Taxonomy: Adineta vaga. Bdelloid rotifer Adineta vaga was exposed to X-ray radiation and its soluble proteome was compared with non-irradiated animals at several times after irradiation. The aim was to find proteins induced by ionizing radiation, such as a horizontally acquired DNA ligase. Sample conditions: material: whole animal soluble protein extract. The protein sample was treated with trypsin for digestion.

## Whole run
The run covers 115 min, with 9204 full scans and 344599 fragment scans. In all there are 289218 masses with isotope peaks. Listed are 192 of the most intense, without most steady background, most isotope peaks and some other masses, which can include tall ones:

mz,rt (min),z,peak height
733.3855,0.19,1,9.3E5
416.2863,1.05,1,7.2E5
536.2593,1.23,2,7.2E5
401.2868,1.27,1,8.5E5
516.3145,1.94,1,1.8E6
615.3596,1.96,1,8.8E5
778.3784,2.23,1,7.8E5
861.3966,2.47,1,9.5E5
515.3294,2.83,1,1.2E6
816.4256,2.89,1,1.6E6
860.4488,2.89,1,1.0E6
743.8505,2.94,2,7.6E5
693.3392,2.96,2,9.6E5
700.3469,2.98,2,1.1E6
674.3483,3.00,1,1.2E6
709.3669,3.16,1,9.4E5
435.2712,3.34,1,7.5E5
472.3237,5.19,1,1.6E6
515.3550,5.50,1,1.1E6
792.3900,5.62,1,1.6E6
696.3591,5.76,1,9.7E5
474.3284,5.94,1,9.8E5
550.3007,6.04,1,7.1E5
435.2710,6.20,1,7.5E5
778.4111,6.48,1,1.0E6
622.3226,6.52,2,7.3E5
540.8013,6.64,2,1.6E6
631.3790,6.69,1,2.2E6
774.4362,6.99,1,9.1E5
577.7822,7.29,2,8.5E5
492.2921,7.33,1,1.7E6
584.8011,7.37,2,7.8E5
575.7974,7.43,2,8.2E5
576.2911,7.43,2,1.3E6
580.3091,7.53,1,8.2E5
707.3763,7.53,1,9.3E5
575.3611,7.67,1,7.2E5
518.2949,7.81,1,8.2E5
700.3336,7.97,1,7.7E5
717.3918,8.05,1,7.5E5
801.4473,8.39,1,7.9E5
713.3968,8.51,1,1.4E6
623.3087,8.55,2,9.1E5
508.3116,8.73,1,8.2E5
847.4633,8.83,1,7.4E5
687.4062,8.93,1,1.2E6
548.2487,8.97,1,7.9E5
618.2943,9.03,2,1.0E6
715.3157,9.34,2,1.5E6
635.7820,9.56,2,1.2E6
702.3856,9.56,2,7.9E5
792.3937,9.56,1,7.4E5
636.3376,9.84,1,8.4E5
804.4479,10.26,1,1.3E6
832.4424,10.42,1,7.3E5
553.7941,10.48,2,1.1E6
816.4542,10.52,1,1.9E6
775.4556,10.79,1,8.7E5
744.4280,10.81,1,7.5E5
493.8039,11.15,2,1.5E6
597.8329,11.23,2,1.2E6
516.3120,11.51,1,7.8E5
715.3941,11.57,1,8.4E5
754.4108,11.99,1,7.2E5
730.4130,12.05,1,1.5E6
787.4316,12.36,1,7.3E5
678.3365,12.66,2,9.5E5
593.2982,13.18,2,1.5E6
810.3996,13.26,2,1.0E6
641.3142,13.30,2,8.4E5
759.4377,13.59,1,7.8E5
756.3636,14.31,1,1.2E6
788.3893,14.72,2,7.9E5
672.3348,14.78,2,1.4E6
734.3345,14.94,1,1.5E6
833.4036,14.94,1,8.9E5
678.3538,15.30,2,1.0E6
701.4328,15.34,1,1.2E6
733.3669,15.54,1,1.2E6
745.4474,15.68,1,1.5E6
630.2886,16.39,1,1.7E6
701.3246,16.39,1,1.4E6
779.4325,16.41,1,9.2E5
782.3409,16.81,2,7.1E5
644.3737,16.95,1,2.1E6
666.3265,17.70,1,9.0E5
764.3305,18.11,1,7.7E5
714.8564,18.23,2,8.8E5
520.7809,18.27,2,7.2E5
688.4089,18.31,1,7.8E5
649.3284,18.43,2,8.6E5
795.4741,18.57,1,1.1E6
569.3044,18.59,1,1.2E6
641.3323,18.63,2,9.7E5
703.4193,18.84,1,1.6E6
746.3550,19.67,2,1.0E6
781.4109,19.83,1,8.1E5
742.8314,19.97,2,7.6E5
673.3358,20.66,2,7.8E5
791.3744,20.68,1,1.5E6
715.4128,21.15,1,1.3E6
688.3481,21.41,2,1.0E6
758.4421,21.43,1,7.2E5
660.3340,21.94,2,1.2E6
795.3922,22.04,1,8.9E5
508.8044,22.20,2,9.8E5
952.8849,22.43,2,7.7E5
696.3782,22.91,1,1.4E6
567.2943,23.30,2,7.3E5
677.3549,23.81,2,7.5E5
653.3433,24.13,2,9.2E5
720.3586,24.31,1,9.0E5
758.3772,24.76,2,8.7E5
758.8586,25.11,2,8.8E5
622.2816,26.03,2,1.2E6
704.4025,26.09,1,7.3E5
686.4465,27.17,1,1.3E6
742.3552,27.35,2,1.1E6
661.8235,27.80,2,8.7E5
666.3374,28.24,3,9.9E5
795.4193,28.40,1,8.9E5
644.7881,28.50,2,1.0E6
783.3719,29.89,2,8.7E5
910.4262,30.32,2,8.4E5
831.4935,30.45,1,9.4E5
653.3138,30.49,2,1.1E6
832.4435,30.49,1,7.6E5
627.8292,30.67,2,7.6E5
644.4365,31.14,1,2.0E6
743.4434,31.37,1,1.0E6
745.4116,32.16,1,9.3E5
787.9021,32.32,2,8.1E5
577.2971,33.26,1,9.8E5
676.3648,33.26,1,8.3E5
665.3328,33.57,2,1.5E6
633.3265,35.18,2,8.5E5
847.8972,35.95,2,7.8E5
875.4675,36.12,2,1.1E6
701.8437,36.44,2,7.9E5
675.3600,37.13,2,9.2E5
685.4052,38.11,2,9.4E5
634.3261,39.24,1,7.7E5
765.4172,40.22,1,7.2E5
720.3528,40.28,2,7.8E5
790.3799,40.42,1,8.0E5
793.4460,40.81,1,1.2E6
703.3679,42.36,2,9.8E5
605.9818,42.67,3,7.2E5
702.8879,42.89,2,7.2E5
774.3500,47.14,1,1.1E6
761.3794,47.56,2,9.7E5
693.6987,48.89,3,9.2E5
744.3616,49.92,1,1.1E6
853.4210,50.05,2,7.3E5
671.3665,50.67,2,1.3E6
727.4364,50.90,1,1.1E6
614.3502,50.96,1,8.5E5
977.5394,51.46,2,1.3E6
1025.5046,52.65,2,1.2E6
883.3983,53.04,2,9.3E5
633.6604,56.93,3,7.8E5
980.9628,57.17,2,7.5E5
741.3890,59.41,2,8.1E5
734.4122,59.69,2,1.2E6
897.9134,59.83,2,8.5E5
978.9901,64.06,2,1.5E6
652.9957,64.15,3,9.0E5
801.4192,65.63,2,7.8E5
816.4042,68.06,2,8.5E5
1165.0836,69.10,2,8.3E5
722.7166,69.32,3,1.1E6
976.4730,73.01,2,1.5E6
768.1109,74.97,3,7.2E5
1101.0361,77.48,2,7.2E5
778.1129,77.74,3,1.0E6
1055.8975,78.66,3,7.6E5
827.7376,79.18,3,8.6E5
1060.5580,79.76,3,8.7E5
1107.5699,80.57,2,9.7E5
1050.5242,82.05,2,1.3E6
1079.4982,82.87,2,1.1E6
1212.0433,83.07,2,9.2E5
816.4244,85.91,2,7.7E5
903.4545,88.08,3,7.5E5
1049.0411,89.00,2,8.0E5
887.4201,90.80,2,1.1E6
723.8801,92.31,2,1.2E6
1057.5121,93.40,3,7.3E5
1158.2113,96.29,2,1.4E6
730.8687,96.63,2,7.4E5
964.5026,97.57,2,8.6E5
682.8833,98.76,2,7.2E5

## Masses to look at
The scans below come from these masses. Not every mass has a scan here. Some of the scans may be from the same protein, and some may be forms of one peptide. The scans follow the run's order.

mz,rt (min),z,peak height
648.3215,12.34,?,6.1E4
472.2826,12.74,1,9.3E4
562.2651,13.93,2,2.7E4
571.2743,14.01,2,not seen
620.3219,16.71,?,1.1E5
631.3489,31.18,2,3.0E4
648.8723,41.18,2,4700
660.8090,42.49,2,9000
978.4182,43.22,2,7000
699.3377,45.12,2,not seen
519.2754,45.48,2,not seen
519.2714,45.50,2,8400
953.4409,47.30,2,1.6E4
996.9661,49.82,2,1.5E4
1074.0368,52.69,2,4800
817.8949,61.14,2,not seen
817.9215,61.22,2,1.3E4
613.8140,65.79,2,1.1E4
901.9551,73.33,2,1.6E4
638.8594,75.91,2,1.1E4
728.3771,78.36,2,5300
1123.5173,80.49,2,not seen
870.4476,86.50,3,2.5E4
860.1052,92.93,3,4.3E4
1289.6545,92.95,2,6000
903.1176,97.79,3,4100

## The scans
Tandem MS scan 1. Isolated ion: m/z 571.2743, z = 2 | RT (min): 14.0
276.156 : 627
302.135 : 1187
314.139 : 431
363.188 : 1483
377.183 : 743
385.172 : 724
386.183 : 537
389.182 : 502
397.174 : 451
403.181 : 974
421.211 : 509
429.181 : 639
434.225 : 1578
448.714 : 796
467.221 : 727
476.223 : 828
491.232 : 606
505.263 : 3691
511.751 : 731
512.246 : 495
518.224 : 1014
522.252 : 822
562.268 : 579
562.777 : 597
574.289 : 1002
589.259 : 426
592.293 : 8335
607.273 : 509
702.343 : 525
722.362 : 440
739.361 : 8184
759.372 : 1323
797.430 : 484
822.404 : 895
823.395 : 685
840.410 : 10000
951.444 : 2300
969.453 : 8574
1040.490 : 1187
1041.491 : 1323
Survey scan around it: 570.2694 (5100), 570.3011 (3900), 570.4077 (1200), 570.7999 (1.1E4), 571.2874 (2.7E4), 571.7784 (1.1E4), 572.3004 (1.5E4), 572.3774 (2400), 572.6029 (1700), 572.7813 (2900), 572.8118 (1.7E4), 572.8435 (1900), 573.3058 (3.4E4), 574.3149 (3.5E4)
Explained peaks:
276.156  y2
302.135  b3
363.188  y3
377.183  internal FSAA
385.172  b4-H2O
403.181  b4
434.225  y4
476.223  y9-H2O++
505.263  y5
562.268  parent-H2O++
574.289  y6-H2O
592.293  y6
739.361  y7
822.404  y8-H2O
840.410  y8
951.444  y9-H2O
969.453  y9
1040.490  y10
1041.491  y10 iso1
Shortlist:
1. TAETFSAASEK	0.99

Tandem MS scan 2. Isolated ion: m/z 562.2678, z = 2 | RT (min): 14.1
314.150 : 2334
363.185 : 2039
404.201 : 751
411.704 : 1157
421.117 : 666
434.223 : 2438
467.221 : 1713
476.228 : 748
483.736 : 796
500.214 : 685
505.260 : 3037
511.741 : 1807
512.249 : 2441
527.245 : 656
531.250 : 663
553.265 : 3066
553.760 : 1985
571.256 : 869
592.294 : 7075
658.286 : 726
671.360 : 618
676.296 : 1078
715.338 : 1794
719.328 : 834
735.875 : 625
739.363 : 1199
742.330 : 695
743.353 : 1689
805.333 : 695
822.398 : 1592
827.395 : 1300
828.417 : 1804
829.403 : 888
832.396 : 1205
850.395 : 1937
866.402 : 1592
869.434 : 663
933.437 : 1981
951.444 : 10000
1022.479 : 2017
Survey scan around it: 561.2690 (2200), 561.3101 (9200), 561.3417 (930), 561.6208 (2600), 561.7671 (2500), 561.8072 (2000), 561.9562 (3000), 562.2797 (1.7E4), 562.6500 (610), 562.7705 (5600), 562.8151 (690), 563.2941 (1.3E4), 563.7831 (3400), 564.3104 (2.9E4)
Relative to scan 1, this peptide measures about 18.01 Da lighter. Shared peaks include scan 1's y3, y4, y5, y6 and y7. Moved by the same mass: scan 1's y8 to 822.398, y9 to 951.444, y10 to 1022.479.
Explained peaks:
363.185  y3
411.704  y8++
434.223  y4
467.221  y9-H2O++
476.228  y9++
505.260  y5
511.741  y10++
553.265  parent-H2O++
553.760  parent-NH3++
592.294  y6
739.363  y7
822.398  y8
933.437  y9-H2O
951.444  y9
1022.479  y10
Shortlist:
1. TAET(-h2o)FSAASEK	0.90

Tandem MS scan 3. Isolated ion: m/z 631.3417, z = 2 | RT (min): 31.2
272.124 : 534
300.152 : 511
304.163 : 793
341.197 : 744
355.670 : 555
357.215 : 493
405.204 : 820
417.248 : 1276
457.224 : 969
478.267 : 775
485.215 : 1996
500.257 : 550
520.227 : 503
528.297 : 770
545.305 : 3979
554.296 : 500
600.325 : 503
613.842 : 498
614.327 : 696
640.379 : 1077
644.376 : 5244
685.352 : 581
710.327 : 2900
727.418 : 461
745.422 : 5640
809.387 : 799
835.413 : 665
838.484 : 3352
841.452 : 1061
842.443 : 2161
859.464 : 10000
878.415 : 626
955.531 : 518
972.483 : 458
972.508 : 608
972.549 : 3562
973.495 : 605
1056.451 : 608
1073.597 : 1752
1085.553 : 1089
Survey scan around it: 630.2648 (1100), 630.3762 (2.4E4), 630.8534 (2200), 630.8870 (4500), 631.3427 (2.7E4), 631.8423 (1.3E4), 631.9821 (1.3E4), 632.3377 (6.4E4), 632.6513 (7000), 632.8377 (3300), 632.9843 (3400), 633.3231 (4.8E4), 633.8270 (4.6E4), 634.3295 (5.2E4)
Explained peaks: none
Shortlist: not identified

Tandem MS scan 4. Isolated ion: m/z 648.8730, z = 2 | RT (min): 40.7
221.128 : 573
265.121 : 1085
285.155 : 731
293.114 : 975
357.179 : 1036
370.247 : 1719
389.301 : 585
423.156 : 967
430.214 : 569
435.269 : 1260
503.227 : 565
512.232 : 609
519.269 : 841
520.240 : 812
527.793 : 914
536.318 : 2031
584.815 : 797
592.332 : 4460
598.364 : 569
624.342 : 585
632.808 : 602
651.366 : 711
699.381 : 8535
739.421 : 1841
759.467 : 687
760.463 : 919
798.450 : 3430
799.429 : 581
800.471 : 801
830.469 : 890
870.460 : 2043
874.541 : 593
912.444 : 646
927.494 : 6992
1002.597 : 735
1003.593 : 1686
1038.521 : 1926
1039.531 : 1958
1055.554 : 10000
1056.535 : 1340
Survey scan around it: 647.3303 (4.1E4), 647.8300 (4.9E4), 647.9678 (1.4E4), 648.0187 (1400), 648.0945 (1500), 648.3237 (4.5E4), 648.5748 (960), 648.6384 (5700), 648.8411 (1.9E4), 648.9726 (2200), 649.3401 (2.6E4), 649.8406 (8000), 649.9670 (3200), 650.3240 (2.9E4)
Explained peaks:
265.121  internal YT
357.179  internal QEV
370.247  b3
435.269  y3
519.269  y8-H2O++
520.240  internal QEVY
536.318  y4
592.332  y9++
598.364  b5
699.381  y5
798.450  y6
927.494  y7
1038.521  y8-NH3
1039.531  y8-NH3 iso1
1055.554  y8
Shortlist:
1. LKQEVYTFLR	0.99

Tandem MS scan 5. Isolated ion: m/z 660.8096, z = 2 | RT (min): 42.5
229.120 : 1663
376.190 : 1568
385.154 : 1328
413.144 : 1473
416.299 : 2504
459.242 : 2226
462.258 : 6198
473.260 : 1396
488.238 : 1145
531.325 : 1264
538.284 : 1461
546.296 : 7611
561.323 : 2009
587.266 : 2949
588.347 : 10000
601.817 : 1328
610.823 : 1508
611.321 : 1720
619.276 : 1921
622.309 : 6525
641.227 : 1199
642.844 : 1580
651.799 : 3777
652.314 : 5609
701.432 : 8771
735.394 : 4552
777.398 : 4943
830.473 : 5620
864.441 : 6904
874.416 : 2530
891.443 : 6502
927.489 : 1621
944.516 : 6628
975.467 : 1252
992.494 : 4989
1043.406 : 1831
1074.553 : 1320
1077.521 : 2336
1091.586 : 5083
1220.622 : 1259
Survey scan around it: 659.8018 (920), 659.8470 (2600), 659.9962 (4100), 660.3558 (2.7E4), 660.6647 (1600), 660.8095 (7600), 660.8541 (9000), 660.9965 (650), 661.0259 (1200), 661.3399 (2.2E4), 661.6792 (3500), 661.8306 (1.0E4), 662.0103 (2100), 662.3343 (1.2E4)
Explained peaks:
413.144  b3-NH3
462.258  y4
561.323  y5
641.227  b5-H2O
651.799  parent-H2O++
777.398  y7
874.416  y8-NH3
891.443  y8
1043.406  b9-H2O
1077.521  y9
Shortlist:
1. QDWNDTVSDIK	0.99

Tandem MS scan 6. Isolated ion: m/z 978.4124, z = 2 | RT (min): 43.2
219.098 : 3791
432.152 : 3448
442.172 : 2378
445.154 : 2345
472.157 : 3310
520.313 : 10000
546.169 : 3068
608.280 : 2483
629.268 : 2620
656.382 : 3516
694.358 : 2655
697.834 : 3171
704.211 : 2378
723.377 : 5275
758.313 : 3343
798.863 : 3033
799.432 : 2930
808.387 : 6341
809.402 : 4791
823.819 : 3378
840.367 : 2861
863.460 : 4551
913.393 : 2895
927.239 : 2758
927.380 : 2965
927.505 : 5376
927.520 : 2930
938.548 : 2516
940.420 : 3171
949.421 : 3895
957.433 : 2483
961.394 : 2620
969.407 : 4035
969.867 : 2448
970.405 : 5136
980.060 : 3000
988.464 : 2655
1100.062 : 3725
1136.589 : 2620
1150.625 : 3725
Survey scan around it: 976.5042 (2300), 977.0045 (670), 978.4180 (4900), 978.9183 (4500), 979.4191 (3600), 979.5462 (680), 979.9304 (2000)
Explained peaks:
432.152  b4
520.313  y4
546.169  b5-NH3
823.819  b15++
969.407  parent-H2O++
988.464  y8
Shortlist:
1. NMDAMGYNAEHSDPLYK	0.90

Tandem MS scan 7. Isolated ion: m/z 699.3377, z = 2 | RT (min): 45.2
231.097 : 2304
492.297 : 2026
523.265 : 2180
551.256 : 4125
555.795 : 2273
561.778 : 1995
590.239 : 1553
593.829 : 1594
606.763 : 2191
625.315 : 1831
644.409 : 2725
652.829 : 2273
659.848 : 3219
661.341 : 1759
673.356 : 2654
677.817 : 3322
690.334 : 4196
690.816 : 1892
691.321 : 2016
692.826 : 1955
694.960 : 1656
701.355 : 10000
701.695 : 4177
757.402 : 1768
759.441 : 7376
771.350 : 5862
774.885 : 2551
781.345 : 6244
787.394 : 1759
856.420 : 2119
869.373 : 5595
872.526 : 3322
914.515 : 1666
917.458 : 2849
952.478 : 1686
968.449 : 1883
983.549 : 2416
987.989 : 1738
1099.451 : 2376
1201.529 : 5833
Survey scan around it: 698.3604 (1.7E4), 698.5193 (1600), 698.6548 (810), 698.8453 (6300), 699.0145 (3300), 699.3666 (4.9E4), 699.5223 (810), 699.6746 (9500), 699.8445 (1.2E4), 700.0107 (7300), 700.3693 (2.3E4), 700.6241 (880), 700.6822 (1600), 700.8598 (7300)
Explained peaks: none
Shortlist: no reliable match

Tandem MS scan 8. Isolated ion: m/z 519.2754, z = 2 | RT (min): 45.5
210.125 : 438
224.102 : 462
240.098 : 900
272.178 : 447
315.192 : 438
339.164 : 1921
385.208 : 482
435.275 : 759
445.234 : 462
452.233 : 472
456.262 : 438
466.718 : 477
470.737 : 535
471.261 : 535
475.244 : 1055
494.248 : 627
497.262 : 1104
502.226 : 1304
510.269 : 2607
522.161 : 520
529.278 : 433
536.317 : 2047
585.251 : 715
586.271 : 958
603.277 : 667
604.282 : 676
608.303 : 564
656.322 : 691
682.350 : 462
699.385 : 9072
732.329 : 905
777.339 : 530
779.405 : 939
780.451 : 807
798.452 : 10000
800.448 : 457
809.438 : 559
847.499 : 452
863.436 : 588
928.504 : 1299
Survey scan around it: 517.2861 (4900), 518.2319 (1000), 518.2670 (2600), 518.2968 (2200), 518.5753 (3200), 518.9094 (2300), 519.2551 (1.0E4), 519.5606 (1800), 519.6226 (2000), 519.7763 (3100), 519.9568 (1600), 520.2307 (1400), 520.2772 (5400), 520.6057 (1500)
Against scan 4, the neutral mass is about 259.20 Da lighter. The peaks in common include that scan's y3, y4, y5 and y6. Moved by the same mass: scan 4's b5 to 339.164 (b3 here).
Explained peaks:
240.098  b2
339.164  b3
435.275  y3
502.226  b4
510.269  parent-H2O++
536.317  y4
603.277  b5
682.350  y5-NH3
699.385  y5
732.329  b6-H2O
780.451  y6-H2O
798.452  y6
863.436  b7
Shortlist:
1. QE(-h2o)VYTFLR	0.85

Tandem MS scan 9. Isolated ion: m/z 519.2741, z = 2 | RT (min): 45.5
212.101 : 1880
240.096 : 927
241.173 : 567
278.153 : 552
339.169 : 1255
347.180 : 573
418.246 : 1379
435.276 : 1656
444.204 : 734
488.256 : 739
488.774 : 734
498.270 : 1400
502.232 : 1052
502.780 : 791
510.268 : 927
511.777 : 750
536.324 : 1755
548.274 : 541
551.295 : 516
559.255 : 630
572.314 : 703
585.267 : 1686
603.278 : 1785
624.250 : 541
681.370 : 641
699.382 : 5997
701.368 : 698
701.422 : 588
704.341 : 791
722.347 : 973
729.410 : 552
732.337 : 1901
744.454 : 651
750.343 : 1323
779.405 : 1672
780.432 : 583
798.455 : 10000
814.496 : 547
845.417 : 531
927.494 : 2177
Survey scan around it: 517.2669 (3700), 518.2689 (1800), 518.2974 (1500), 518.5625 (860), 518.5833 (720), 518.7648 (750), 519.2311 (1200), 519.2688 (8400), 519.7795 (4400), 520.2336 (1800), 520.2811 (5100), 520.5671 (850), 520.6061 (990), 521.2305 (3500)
The same precursor as scan 8 and at about the same time. Shared peaks include that scan's b2, b3, b4, b5, y3, y4, y5 and y6.
Explained peaks:
212.101  a2
240.096  b2
339.169  b3
418.246  y3-NH3
435.276  y3
502.232  b4
510.268  parent-H2O++
536.324  y4
585.267  b5-H2O
603.278  b5
681.370  y5-H2O
699.382  y5
732.337  b6-H2O
750.343  b6
780.432  y6-H2O
798.455  y6
845.417  b7-H2O
Shortlist:
1. QE(-h2o)VYTFLR	0.75

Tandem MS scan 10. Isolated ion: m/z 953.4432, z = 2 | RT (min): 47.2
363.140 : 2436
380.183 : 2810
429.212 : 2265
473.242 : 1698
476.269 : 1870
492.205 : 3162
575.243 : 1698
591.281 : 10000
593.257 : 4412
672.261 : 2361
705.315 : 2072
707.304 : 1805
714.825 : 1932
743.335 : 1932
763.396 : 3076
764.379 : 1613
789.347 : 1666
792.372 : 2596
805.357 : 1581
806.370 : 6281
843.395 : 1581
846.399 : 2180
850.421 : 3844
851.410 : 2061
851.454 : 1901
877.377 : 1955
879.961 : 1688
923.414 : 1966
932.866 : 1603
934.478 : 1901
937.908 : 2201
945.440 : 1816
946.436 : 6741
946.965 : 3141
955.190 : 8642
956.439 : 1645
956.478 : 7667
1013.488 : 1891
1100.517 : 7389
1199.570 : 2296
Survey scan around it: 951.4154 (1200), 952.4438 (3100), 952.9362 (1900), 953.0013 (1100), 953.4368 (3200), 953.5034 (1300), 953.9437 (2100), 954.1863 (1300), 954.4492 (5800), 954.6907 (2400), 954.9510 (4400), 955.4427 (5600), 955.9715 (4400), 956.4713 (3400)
Explained peaks:
476.269  y4
492.205  b4
575.243  b5-H2O
591.281  y11-H2O++
593.257  b5
707.304  b6
763.396  y7
789.347  b7-NH3
806.370  b7
850.421  y8
1013.488  y9
1100.517  y10
1199.570  y11
Shortlist:
1. TNFETNVSYSSAETIDK	0.99

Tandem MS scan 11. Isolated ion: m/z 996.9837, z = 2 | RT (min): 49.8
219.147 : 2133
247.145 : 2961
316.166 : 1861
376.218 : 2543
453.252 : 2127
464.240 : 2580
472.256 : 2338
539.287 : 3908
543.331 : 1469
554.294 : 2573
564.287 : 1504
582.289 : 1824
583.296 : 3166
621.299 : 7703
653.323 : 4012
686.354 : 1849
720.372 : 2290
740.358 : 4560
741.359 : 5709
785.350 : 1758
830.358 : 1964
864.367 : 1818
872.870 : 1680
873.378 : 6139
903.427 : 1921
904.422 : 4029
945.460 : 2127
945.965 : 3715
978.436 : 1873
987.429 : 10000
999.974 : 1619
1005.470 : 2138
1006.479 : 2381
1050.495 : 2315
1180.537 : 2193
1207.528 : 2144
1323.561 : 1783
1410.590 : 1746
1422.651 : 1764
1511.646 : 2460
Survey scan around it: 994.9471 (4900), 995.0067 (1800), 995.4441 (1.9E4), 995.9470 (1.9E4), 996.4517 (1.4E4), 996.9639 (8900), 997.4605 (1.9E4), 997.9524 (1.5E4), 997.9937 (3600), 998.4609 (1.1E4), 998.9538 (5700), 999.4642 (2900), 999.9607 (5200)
Explained peaks:
472.256  b4
621.299  y5
686.354  b6
720.372  y6
1050.495  y9
1422.651  y12
Shortlist:
1. TWAIVDKETNDVPYEGR	0.90

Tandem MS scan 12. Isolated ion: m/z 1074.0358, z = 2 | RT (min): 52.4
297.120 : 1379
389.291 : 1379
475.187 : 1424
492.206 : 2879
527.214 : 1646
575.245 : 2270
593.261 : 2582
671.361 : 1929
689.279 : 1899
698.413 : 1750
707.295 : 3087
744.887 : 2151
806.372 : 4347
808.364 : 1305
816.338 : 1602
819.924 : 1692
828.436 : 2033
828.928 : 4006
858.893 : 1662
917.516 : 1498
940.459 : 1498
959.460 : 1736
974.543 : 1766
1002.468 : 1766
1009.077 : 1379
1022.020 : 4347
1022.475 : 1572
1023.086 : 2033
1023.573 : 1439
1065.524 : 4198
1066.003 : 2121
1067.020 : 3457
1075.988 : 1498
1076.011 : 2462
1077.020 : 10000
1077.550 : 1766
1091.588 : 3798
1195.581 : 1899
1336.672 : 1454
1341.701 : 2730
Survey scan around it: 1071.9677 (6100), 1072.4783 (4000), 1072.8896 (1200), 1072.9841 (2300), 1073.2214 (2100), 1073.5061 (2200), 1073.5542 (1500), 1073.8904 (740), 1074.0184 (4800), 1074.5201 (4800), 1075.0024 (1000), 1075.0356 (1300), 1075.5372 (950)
Against scan 10, this peptide measures about 241.19 Da heavier. Shared peaks include that scan's b4, b5, b6 and b7. Moved by the same mass: that scan's y8 to 1091.588 (y10 here), y10 to 1341.701 (y12 here).
Explained peaks:
475.187  b4-NH3
492.206  b4
575.245  b5-H2O
593.261  b5
671.361  y12++
689.279  b6-H2O
707.295  b6
806.372  b7
819.924  y15-NH3++
828.436  y15++
917.516  y8
1065.524  parent-NH3++
1091.588  y10
1341.701  y12
Shortlist:
1. TNFETNVSYSSAETIDKLK	0.90

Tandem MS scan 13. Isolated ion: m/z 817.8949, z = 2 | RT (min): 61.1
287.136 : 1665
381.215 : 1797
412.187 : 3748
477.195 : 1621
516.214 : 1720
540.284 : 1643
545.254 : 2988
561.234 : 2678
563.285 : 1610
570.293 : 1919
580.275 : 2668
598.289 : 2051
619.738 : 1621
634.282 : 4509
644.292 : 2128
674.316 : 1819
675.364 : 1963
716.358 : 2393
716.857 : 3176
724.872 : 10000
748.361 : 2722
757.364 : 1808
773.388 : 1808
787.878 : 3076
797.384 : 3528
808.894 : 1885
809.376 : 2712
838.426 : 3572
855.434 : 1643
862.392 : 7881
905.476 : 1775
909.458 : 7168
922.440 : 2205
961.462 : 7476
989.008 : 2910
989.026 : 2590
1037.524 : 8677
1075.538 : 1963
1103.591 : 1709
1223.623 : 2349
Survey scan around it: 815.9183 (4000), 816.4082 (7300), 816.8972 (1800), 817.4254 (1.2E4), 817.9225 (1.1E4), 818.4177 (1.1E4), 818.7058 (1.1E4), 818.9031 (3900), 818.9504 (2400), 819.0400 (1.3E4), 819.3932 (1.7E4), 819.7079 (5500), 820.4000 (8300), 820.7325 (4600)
Explained peaks:
412.187  b4
540.284  internal PQSVQ
545.254  y4-NH3
570.293  a6
580.275  b6-H2O
598.289  b6
675.364  y5
716.358  y12-NH3++
716.857  y12-NH3++ iso1
724.872  y12++
773.388  y13-H2O++
797.384  b8
808.894  parent-H2O++
838.426  y6
909.458  y7
1037.524  y8
1223.623  y10
Shortlist:
1. ADPQSVQAYIC(cam)NLR	0.90

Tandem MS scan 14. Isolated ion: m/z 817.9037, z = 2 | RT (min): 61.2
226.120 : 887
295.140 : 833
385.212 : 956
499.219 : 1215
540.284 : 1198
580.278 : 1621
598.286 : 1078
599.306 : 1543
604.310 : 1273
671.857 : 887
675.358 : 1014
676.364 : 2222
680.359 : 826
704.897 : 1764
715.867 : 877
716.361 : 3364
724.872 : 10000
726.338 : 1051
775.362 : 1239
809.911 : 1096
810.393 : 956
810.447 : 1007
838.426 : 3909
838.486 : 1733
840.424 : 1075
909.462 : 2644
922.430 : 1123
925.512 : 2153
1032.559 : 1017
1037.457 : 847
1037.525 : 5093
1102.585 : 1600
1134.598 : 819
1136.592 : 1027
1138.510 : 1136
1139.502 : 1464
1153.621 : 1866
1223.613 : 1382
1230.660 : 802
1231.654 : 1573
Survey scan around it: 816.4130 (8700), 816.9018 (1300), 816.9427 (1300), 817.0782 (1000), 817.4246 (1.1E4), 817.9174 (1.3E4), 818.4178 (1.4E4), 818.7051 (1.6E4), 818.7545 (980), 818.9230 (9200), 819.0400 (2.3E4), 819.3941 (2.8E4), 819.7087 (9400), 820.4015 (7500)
The same precursor as scan 13 and at about the same time. Recurring here: that scan's b6, y5, y6, y7, y8, y10 and y12++.
Explained peaks:
226.120  internal PQ
499.219  b5
580.278  b6-H2O
598.286  b6
675.358  y5
715.867  y12-H2O++
716.361  y12-NH3++
724.872  y12++
726.338  b7
838.426  y6
909.462  y7
1037.525  y8
1136.592  y9
1223.613  y10
Shortlist:
1. ADPQSVQAYIC(cam)NLR	0.99

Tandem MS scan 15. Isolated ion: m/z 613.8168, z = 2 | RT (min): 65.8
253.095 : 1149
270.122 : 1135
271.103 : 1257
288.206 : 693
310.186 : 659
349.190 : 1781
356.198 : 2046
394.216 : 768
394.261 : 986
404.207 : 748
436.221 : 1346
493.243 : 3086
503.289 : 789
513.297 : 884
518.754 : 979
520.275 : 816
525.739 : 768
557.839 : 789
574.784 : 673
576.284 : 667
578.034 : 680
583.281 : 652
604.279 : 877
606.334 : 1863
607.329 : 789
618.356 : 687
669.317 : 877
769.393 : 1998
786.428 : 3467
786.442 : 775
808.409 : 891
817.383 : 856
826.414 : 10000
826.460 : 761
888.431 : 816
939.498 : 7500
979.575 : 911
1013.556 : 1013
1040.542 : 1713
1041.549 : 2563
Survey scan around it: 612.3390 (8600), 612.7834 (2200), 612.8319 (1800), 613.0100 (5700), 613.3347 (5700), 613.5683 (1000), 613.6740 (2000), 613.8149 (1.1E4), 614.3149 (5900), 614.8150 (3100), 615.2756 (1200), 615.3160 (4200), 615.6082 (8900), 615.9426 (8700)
Explained peaks:
270.122  b2-H2O
349.190  y3
436.221  y4
493.243  y5
606.334  y6
769.393  y7
808.409  y8-H2O
826.414  y8
939.498  y9
1040.542  y10
Shortlist:
1. WTLGYLGSAMK	0.99

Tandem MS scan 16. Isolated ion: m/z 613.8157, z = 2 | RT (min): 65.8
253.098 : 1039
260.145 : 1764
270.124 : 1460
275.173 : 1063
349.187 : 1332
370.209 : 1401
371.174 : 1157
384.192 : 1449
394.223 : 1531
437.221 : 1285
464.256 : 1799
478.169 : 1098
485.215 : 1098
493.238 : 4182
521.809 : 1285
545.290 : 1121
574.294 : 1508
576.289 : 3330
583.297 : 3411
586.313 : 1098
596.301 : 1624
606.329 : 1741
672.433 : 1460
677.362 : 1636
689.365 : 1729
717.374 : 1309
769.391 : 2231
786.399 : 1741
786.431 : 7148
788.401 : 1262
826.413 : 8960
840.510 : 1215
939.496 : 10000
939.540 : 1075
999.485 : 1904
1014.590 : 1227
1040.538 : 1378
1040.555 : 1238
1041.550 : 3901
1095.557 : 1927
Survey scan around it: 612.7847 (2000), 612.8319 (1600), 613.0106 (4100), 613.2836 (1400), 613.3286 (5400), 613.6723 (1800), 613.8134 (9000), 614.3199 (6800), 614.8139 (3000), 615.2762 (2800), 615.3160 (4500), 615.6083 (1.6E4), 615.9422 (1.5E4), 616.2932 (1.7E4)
The same precursor as scan 15 and at about the same time. Shared peaks include scan 15's y3, y5, y6, y7, y8, y9 and y10.
Explained peaks:
260.145  y2-H2O
270.124  b2-H2O
349.187  y3
493.238  y5
606.329  y6
769.391  y7
826.413  y8
939.496  y9
1040.538  y10
Shortlist:
1. WTLGYLGSAMK	0.99

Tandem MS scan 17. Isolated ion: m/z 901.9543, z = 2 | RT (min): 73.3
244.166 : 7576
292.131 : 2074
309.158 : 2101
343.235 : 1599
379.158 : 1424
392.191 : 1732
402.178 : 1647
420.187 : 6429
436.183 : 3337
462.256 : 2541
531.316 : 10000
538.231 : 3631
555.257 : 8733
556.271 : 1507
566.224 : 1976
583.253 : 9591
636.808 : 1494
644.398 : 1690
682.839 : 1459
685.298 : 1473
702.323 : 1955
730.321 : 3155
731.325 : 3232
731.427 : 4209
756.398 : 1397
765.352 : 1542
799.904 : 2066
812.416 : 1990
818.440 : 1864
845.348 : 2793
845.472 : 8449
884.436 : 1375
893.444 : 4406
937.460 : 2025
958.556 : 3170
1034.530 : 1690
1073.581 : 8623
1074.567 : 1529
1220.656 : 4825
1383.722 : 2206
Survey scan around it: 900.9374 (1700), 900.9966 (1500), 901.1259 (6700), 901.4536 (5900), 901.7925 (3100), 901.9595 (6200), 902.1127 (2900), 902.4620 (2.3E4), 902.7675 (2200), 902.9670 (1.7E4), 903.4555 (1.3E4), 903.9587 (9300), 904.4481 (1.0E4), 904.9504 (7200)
Explained peaks:
244.166  y2
292.131  b3
343.235  y3
392.191  a4
402.178  b4-H2O
420.187  b4
436.183  internal GSQY
531.316  y5
555.257  a5
566.224  b5-NH3
583.253  b5
644.398  y6
702.323  a6
730.321  b6
731.427  y7
756.398  y13++
799.904  y14++
845.348  b7
845.472  y8
893.444  parent-NH3++
958.556  y9
1073.581  y10
1220.656  y11
1383.722  y12
Shortlist:
1. FGSQYFDLNSISTVPK	0.99

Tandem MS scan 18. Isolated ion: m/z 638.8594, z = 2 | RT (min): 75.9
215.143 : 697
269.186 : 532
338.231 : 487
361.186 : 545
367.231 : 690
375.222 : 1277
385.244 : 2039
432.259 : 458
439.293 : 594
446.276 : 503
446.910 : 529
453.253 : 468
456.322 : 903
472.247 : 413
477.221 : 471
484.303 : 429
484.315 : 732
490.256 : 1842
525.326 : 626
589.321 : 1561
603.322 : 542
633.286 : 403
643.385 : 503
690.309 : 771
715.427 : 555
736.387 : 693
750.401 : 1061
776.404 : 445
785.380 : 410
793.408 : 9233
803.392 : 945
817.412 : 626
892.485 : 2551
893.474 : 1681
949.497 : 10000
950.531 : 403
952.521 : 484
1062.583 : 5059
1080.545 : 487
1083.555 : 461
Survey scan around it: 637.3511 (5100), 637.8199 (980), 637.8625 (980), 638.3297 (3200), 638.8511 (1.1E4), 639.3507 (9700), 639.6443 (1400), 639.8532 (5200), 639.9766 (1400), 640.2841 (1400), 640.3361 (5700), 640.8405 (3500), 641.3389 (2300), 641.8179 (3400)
Explained peaks:
215.143  b2
361.186  internal GVGF
367.231  b4-H2O
375.222  y3
385.244  b4
472.247  y4-H2O
484.315  b5
490.256  y4
589.321  y5
736.387  y6
793.408  y7
892.485  y8
949.497  y9
1062.583  y10
Shortlist:
1. TLLGVGFVDDLK	0.99

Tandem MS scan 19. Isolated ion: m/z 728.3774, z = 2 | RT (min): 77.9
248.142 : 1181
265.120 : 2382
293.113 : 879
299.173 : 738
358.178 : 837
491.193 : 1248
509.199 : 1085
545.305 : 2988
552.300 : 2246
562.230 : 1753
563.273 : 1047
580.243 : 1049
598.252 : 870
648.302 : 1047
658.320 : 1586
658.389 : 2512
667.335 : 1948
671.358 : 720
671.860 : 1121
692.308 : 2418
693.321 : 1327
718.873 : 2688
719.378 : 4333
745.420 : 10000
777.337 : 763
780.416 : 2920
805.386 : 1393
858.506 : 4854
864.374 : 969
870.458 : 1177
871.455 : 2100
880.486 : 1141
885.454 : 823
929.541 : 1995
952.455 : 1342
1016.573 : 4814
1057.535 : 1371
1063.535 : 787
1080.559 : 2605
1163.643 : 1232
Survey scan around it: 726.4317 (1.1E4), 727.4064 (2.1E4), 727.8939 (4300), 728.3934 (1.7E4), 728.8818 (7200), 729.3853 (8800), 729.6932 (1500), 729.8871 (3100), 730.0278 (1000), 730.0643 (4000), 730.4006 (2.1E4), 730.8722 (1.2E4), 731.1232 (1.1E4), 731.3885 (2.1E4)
Explained peaks:
265.120  a2
293.113  b2
509.199  b4-H2O
545.305  y5
580.243  b5-H2O
598.252  b5
658.389  y6
693.321  b6-H2O
719.378  parent-H2O++
745.420  y7
858.506  y8
929.541  y9
1016.573  y10
1163.643  y11
Shortlist:
1. EYFSAISLADIAR	0.99

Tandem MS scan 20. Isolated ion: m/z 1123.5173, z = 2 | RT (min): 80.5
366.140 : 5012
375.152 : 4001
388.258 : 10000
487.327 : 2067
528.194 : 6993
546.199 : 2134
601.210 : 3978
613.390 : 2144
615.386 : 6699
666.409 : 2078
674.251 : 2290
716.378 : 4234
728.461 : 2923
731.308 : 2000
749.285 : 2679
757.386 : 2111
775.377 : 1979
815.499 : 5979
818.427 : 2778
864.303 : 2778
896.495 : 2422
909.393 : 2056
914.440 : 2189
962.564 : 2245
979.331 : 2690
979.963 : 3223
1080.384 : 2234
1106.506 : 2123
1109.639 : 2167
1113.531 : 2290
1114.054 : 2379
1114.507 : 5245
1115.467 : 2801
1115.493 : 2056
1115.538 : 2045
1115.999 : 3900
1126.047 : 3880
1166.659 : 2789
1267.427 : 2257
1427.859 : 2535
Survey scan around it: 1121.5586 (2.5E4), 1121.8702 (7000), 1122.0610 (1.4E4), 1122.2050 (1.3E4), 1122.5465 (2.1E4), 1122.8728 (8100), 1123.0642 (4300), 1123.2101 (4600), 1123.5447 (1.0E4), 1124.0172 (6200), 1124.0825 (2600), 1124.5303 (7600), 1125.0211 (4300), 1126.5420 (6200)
Explained peaks:
375.152  b4
388.258  y3
487.327  y4
601.210  b6-NH3
615.386  y5
728.461  y6
749.285  b7
815.499  y7
864.303  b8
962.564  y8
979.331  b9
979.963  y17++
1080.384  b10
1109.639  y9
1114.507  parent-H2O++
1166.659  y10
1267.427  b12-NH3
Shortlist:
1. SGE(me)SENMDDTGFFSIQVLQK	0.80
2. SGESE(me)NMDDTGFFSIQVLQK	0.05
The peaks do not settle the modification site.

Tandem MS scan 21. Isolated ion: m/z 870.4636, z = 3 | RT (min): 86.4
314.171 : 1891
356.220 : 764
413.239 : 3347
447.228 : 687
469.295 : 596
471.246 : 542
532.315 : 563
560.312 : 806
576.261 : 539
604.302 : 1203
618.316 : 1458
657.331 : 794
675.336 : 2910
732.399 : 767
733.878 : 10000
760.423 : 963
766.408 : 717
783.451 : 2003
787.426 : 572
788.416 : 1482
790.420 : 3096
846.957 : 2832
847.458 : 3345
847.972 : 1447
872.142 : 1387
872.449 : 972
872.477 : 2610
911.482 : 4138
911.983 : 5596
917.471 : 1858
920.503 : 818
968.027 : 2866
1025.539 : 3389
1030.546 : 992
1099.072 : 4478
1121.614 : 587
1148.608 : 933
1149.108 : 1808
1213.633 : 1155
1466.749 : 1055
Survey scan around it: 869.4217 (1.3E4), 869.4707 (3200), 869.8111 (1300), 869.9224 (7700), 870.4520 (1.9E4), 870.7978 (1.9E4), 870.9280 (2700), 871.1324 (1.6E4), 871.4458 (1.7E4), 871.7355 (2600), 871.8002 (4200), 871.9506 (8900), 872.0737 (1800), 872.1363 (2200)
Explained peaks: none
Shortlist: no reliable match

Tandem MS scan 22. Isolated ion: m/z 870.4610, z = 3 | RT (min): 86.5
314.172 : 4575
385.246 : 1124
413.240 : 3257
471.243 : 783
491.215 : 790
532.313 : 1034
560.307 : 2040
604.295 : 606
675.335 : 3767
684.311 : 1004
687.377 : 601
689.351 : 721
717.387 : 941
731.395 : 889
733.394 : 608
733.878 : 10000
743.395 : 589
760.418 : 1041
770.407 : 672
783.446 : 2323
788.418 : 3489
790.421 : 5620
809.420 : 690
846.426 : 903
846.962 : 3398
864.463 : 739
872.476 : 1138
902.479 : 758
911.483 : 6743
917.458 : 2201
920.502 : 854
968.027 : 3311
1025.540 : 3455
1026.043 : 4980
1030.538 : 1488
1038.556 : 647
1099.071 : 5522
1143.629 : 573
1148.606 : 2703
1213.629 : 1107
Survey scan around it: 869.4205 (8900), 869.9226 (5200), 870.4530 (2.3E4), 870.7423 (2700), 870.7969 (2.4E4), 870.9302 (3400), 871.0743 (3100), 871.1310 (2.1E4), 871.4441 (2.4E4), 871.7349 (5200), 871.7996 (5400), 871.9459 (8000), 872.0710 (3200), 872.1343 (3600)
Explained peaks: none
Shortlist: unknown

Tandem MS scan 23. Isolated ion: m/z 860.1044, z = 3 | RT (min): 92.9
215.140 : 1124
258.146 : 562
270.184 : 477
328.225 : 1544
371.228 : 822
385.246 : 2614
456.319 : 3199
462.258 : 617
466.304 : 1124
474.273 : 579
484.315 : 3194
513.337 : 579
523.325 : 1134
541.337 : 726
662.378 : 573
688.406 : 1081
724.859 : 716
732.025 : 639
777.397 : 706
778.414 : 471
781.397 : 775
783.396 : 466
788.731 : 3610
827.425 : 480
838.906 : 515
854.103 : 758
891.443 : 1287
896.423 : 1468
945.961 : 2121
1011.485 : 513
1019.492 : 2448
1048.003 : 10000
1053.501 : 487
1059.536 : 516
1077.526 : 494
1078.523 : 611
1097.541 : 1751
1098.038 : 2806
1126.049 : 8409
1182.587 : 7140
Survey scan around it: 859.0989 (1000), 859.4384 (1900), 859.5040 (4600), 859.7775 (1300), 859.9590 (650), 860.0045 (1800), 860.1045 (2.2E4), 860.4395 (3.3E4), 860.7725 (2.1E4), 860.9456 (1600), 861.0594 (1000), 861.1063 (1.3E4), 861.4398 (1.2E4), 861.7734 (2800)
Against scan 5, this peptide measures about 1257.69 Da heavier. Recurring here: scan 5's y4, y7, y8 and y9.
Explained peaks:
215.140  b2
270.184  internal LGV
328.225  b3
385.246  b4
456.319  a5
462.258  y4
466.304  b5-H2O
484.315  b5
523.325  b6-H2O
541.337  b6
662.378  y6
688.406  b7
724.859  y12++
777.397  y7
781.397  y13++
788.731  y21+++
838.906  y14++
854.103  parent-H2O+++
891.443  y8
896.423  y15++
945.961  y16++
1019.492  y17++
1048.003  y18++
1077.526  y9
1078.523  y9 iso1
1097.541  y19++
1098.038  y19++ iso1
1126.049  y20++
1182.587  y21++
Shortlist:
1. TLLGVGFVDDLKQDWNDTVSDIK	0.99

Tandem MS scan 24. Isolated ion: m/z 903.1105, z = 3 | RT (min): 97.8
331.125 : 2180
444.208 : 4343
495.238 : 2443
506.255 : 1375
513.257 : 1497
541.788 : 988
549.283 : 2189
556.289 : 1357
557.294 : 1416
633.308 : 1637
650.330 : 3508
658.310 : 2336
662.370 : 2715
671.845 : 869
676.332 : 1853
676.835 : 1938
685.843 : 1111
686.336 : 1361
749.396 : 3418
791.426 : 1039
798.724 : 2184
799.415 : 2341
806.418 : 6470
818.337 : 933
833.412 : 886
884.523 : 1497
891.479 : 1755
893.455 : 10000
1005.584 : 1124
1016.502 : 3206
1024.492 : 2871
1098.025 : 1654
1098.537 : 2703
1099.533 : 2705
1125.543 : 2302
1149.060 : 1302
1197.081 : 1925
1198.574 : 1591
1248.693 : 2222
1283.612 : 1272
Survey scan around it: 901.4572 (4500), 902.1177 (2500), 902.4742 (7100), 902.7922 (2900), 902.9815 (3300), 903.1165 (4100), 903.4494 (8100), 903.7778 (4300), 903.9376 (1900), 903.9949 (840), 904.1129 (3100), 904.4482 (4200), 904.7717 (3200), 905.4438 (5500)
Explained peaks: none
Shortlist: unassigned

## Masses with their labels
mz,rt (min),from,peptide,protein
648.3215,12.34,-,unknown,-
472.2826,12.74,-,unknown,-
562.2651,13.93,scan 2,TAET(-h2o)FSAASEK,Ataxin-3 homolog (A0A813TSI0)
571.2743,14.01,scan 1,TAETFSAASEK,Ataxin-3 homolog (A0A813TSI0)
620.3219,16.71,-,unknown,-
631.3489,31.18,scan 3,unknown,-
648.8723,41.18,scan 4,LKQEVYTFLR,Uncharacterized protein (A0A813MWT0)
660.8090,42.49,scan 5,QDWNDTVSDIK,Ataxin-3 homolog (A0A813TSI0)
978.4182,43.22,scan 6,NMDAMGYNAEHSDPLYK,Uncharacterized protein (A0A814R7G8)
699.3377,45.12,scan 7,unknown,-
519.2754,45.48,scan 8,QE(-h2o)VYTFLR,Uncharacterized protein (A0A813MWT0)
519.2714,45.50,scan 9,QE(-h2o)VYTFLR (uncertain),"Uncharacterized protein (A0A813MWT0), if the peptide is right"
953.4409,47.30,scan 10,TNFETNVSYSSAETIDK,Uncharacterized protein (A0A813MWT0)
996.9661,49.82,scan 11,TWAIVDKETNDVPYEGR,Uncharacterized protein (A0A814R7G8)
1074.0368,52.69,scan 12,TNFETNVSYSSAETIDKLK,Uncharacterized protein (A0A813MWT0)
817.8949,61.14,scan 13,ADPQSVQAYIC(cam)NLR,Ataxin-3 homolog (A0A813TSI0)
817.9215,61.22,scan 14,ADPQSVQAYIC(cam)NLR,Ataxin-3 homolog (A0A813TSI0)
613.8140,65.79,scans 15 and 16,WTLGYLGSAMK,Uncharacterized protein (A0A814R7G8)
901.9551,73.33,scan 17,FGSQYFDLNSISTVPK,Ataxin-3 homolog (A0A813TSI0)
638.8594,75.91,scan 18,TLLGVGFVDDLK,Ataxin-3 homolog (A0A813TSI0)
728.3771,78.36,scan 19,EYFSAISLADIAR,Ataxin-3 homolog (A0A813TSI0)
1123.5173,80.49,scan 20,SGE(me)SENMDDTGFFSIQVLQK (site uncertain),Ataxin-3 homolog (A0A813TSI0)
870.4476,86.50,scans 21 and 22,unknown,-
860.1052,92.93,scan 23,TLLGVGFVDDLKQDWNDTVSDIK,Ataxin-3 homolog (A0A813TSI0)
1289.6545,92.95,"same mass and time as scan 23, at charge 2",TLLGVGFVDDLKQDWNDTVSDIK,Ataxin-3 homolog (A0A813TSI0)
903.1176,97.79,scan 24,unknown,-

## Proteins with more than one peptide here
- Scans 1, 2, 5, 13, 14, 17, 18, 19, 20 and 23: 8 peptides of Ataxin-3 homolog (XAT740_LOCUS3537, A0A813TSI0, Adineta ricciae). These scans cover residues 73-95, 103-113, 218-230, 244-263, 287-300 and 309-324 of its 506 residues.
- Scans 4, 8, 10 and 12: 4 peptides of Uncharacterized protein (EDS130_LOCUS898, A0A813MWT0, Adineta ricciae). These scans cover residues 89-115 of its 608 residues. Scan 9 may belong here too.
- Scans 6, 11, 15 and 16: 3 peptides of Uncharacterized protein (EDS130_LOCUS21507, A0A814R7G8, Adineta ricciae). These scans cover residues 59-75, 183-199 and 278-288 of its 788 residues.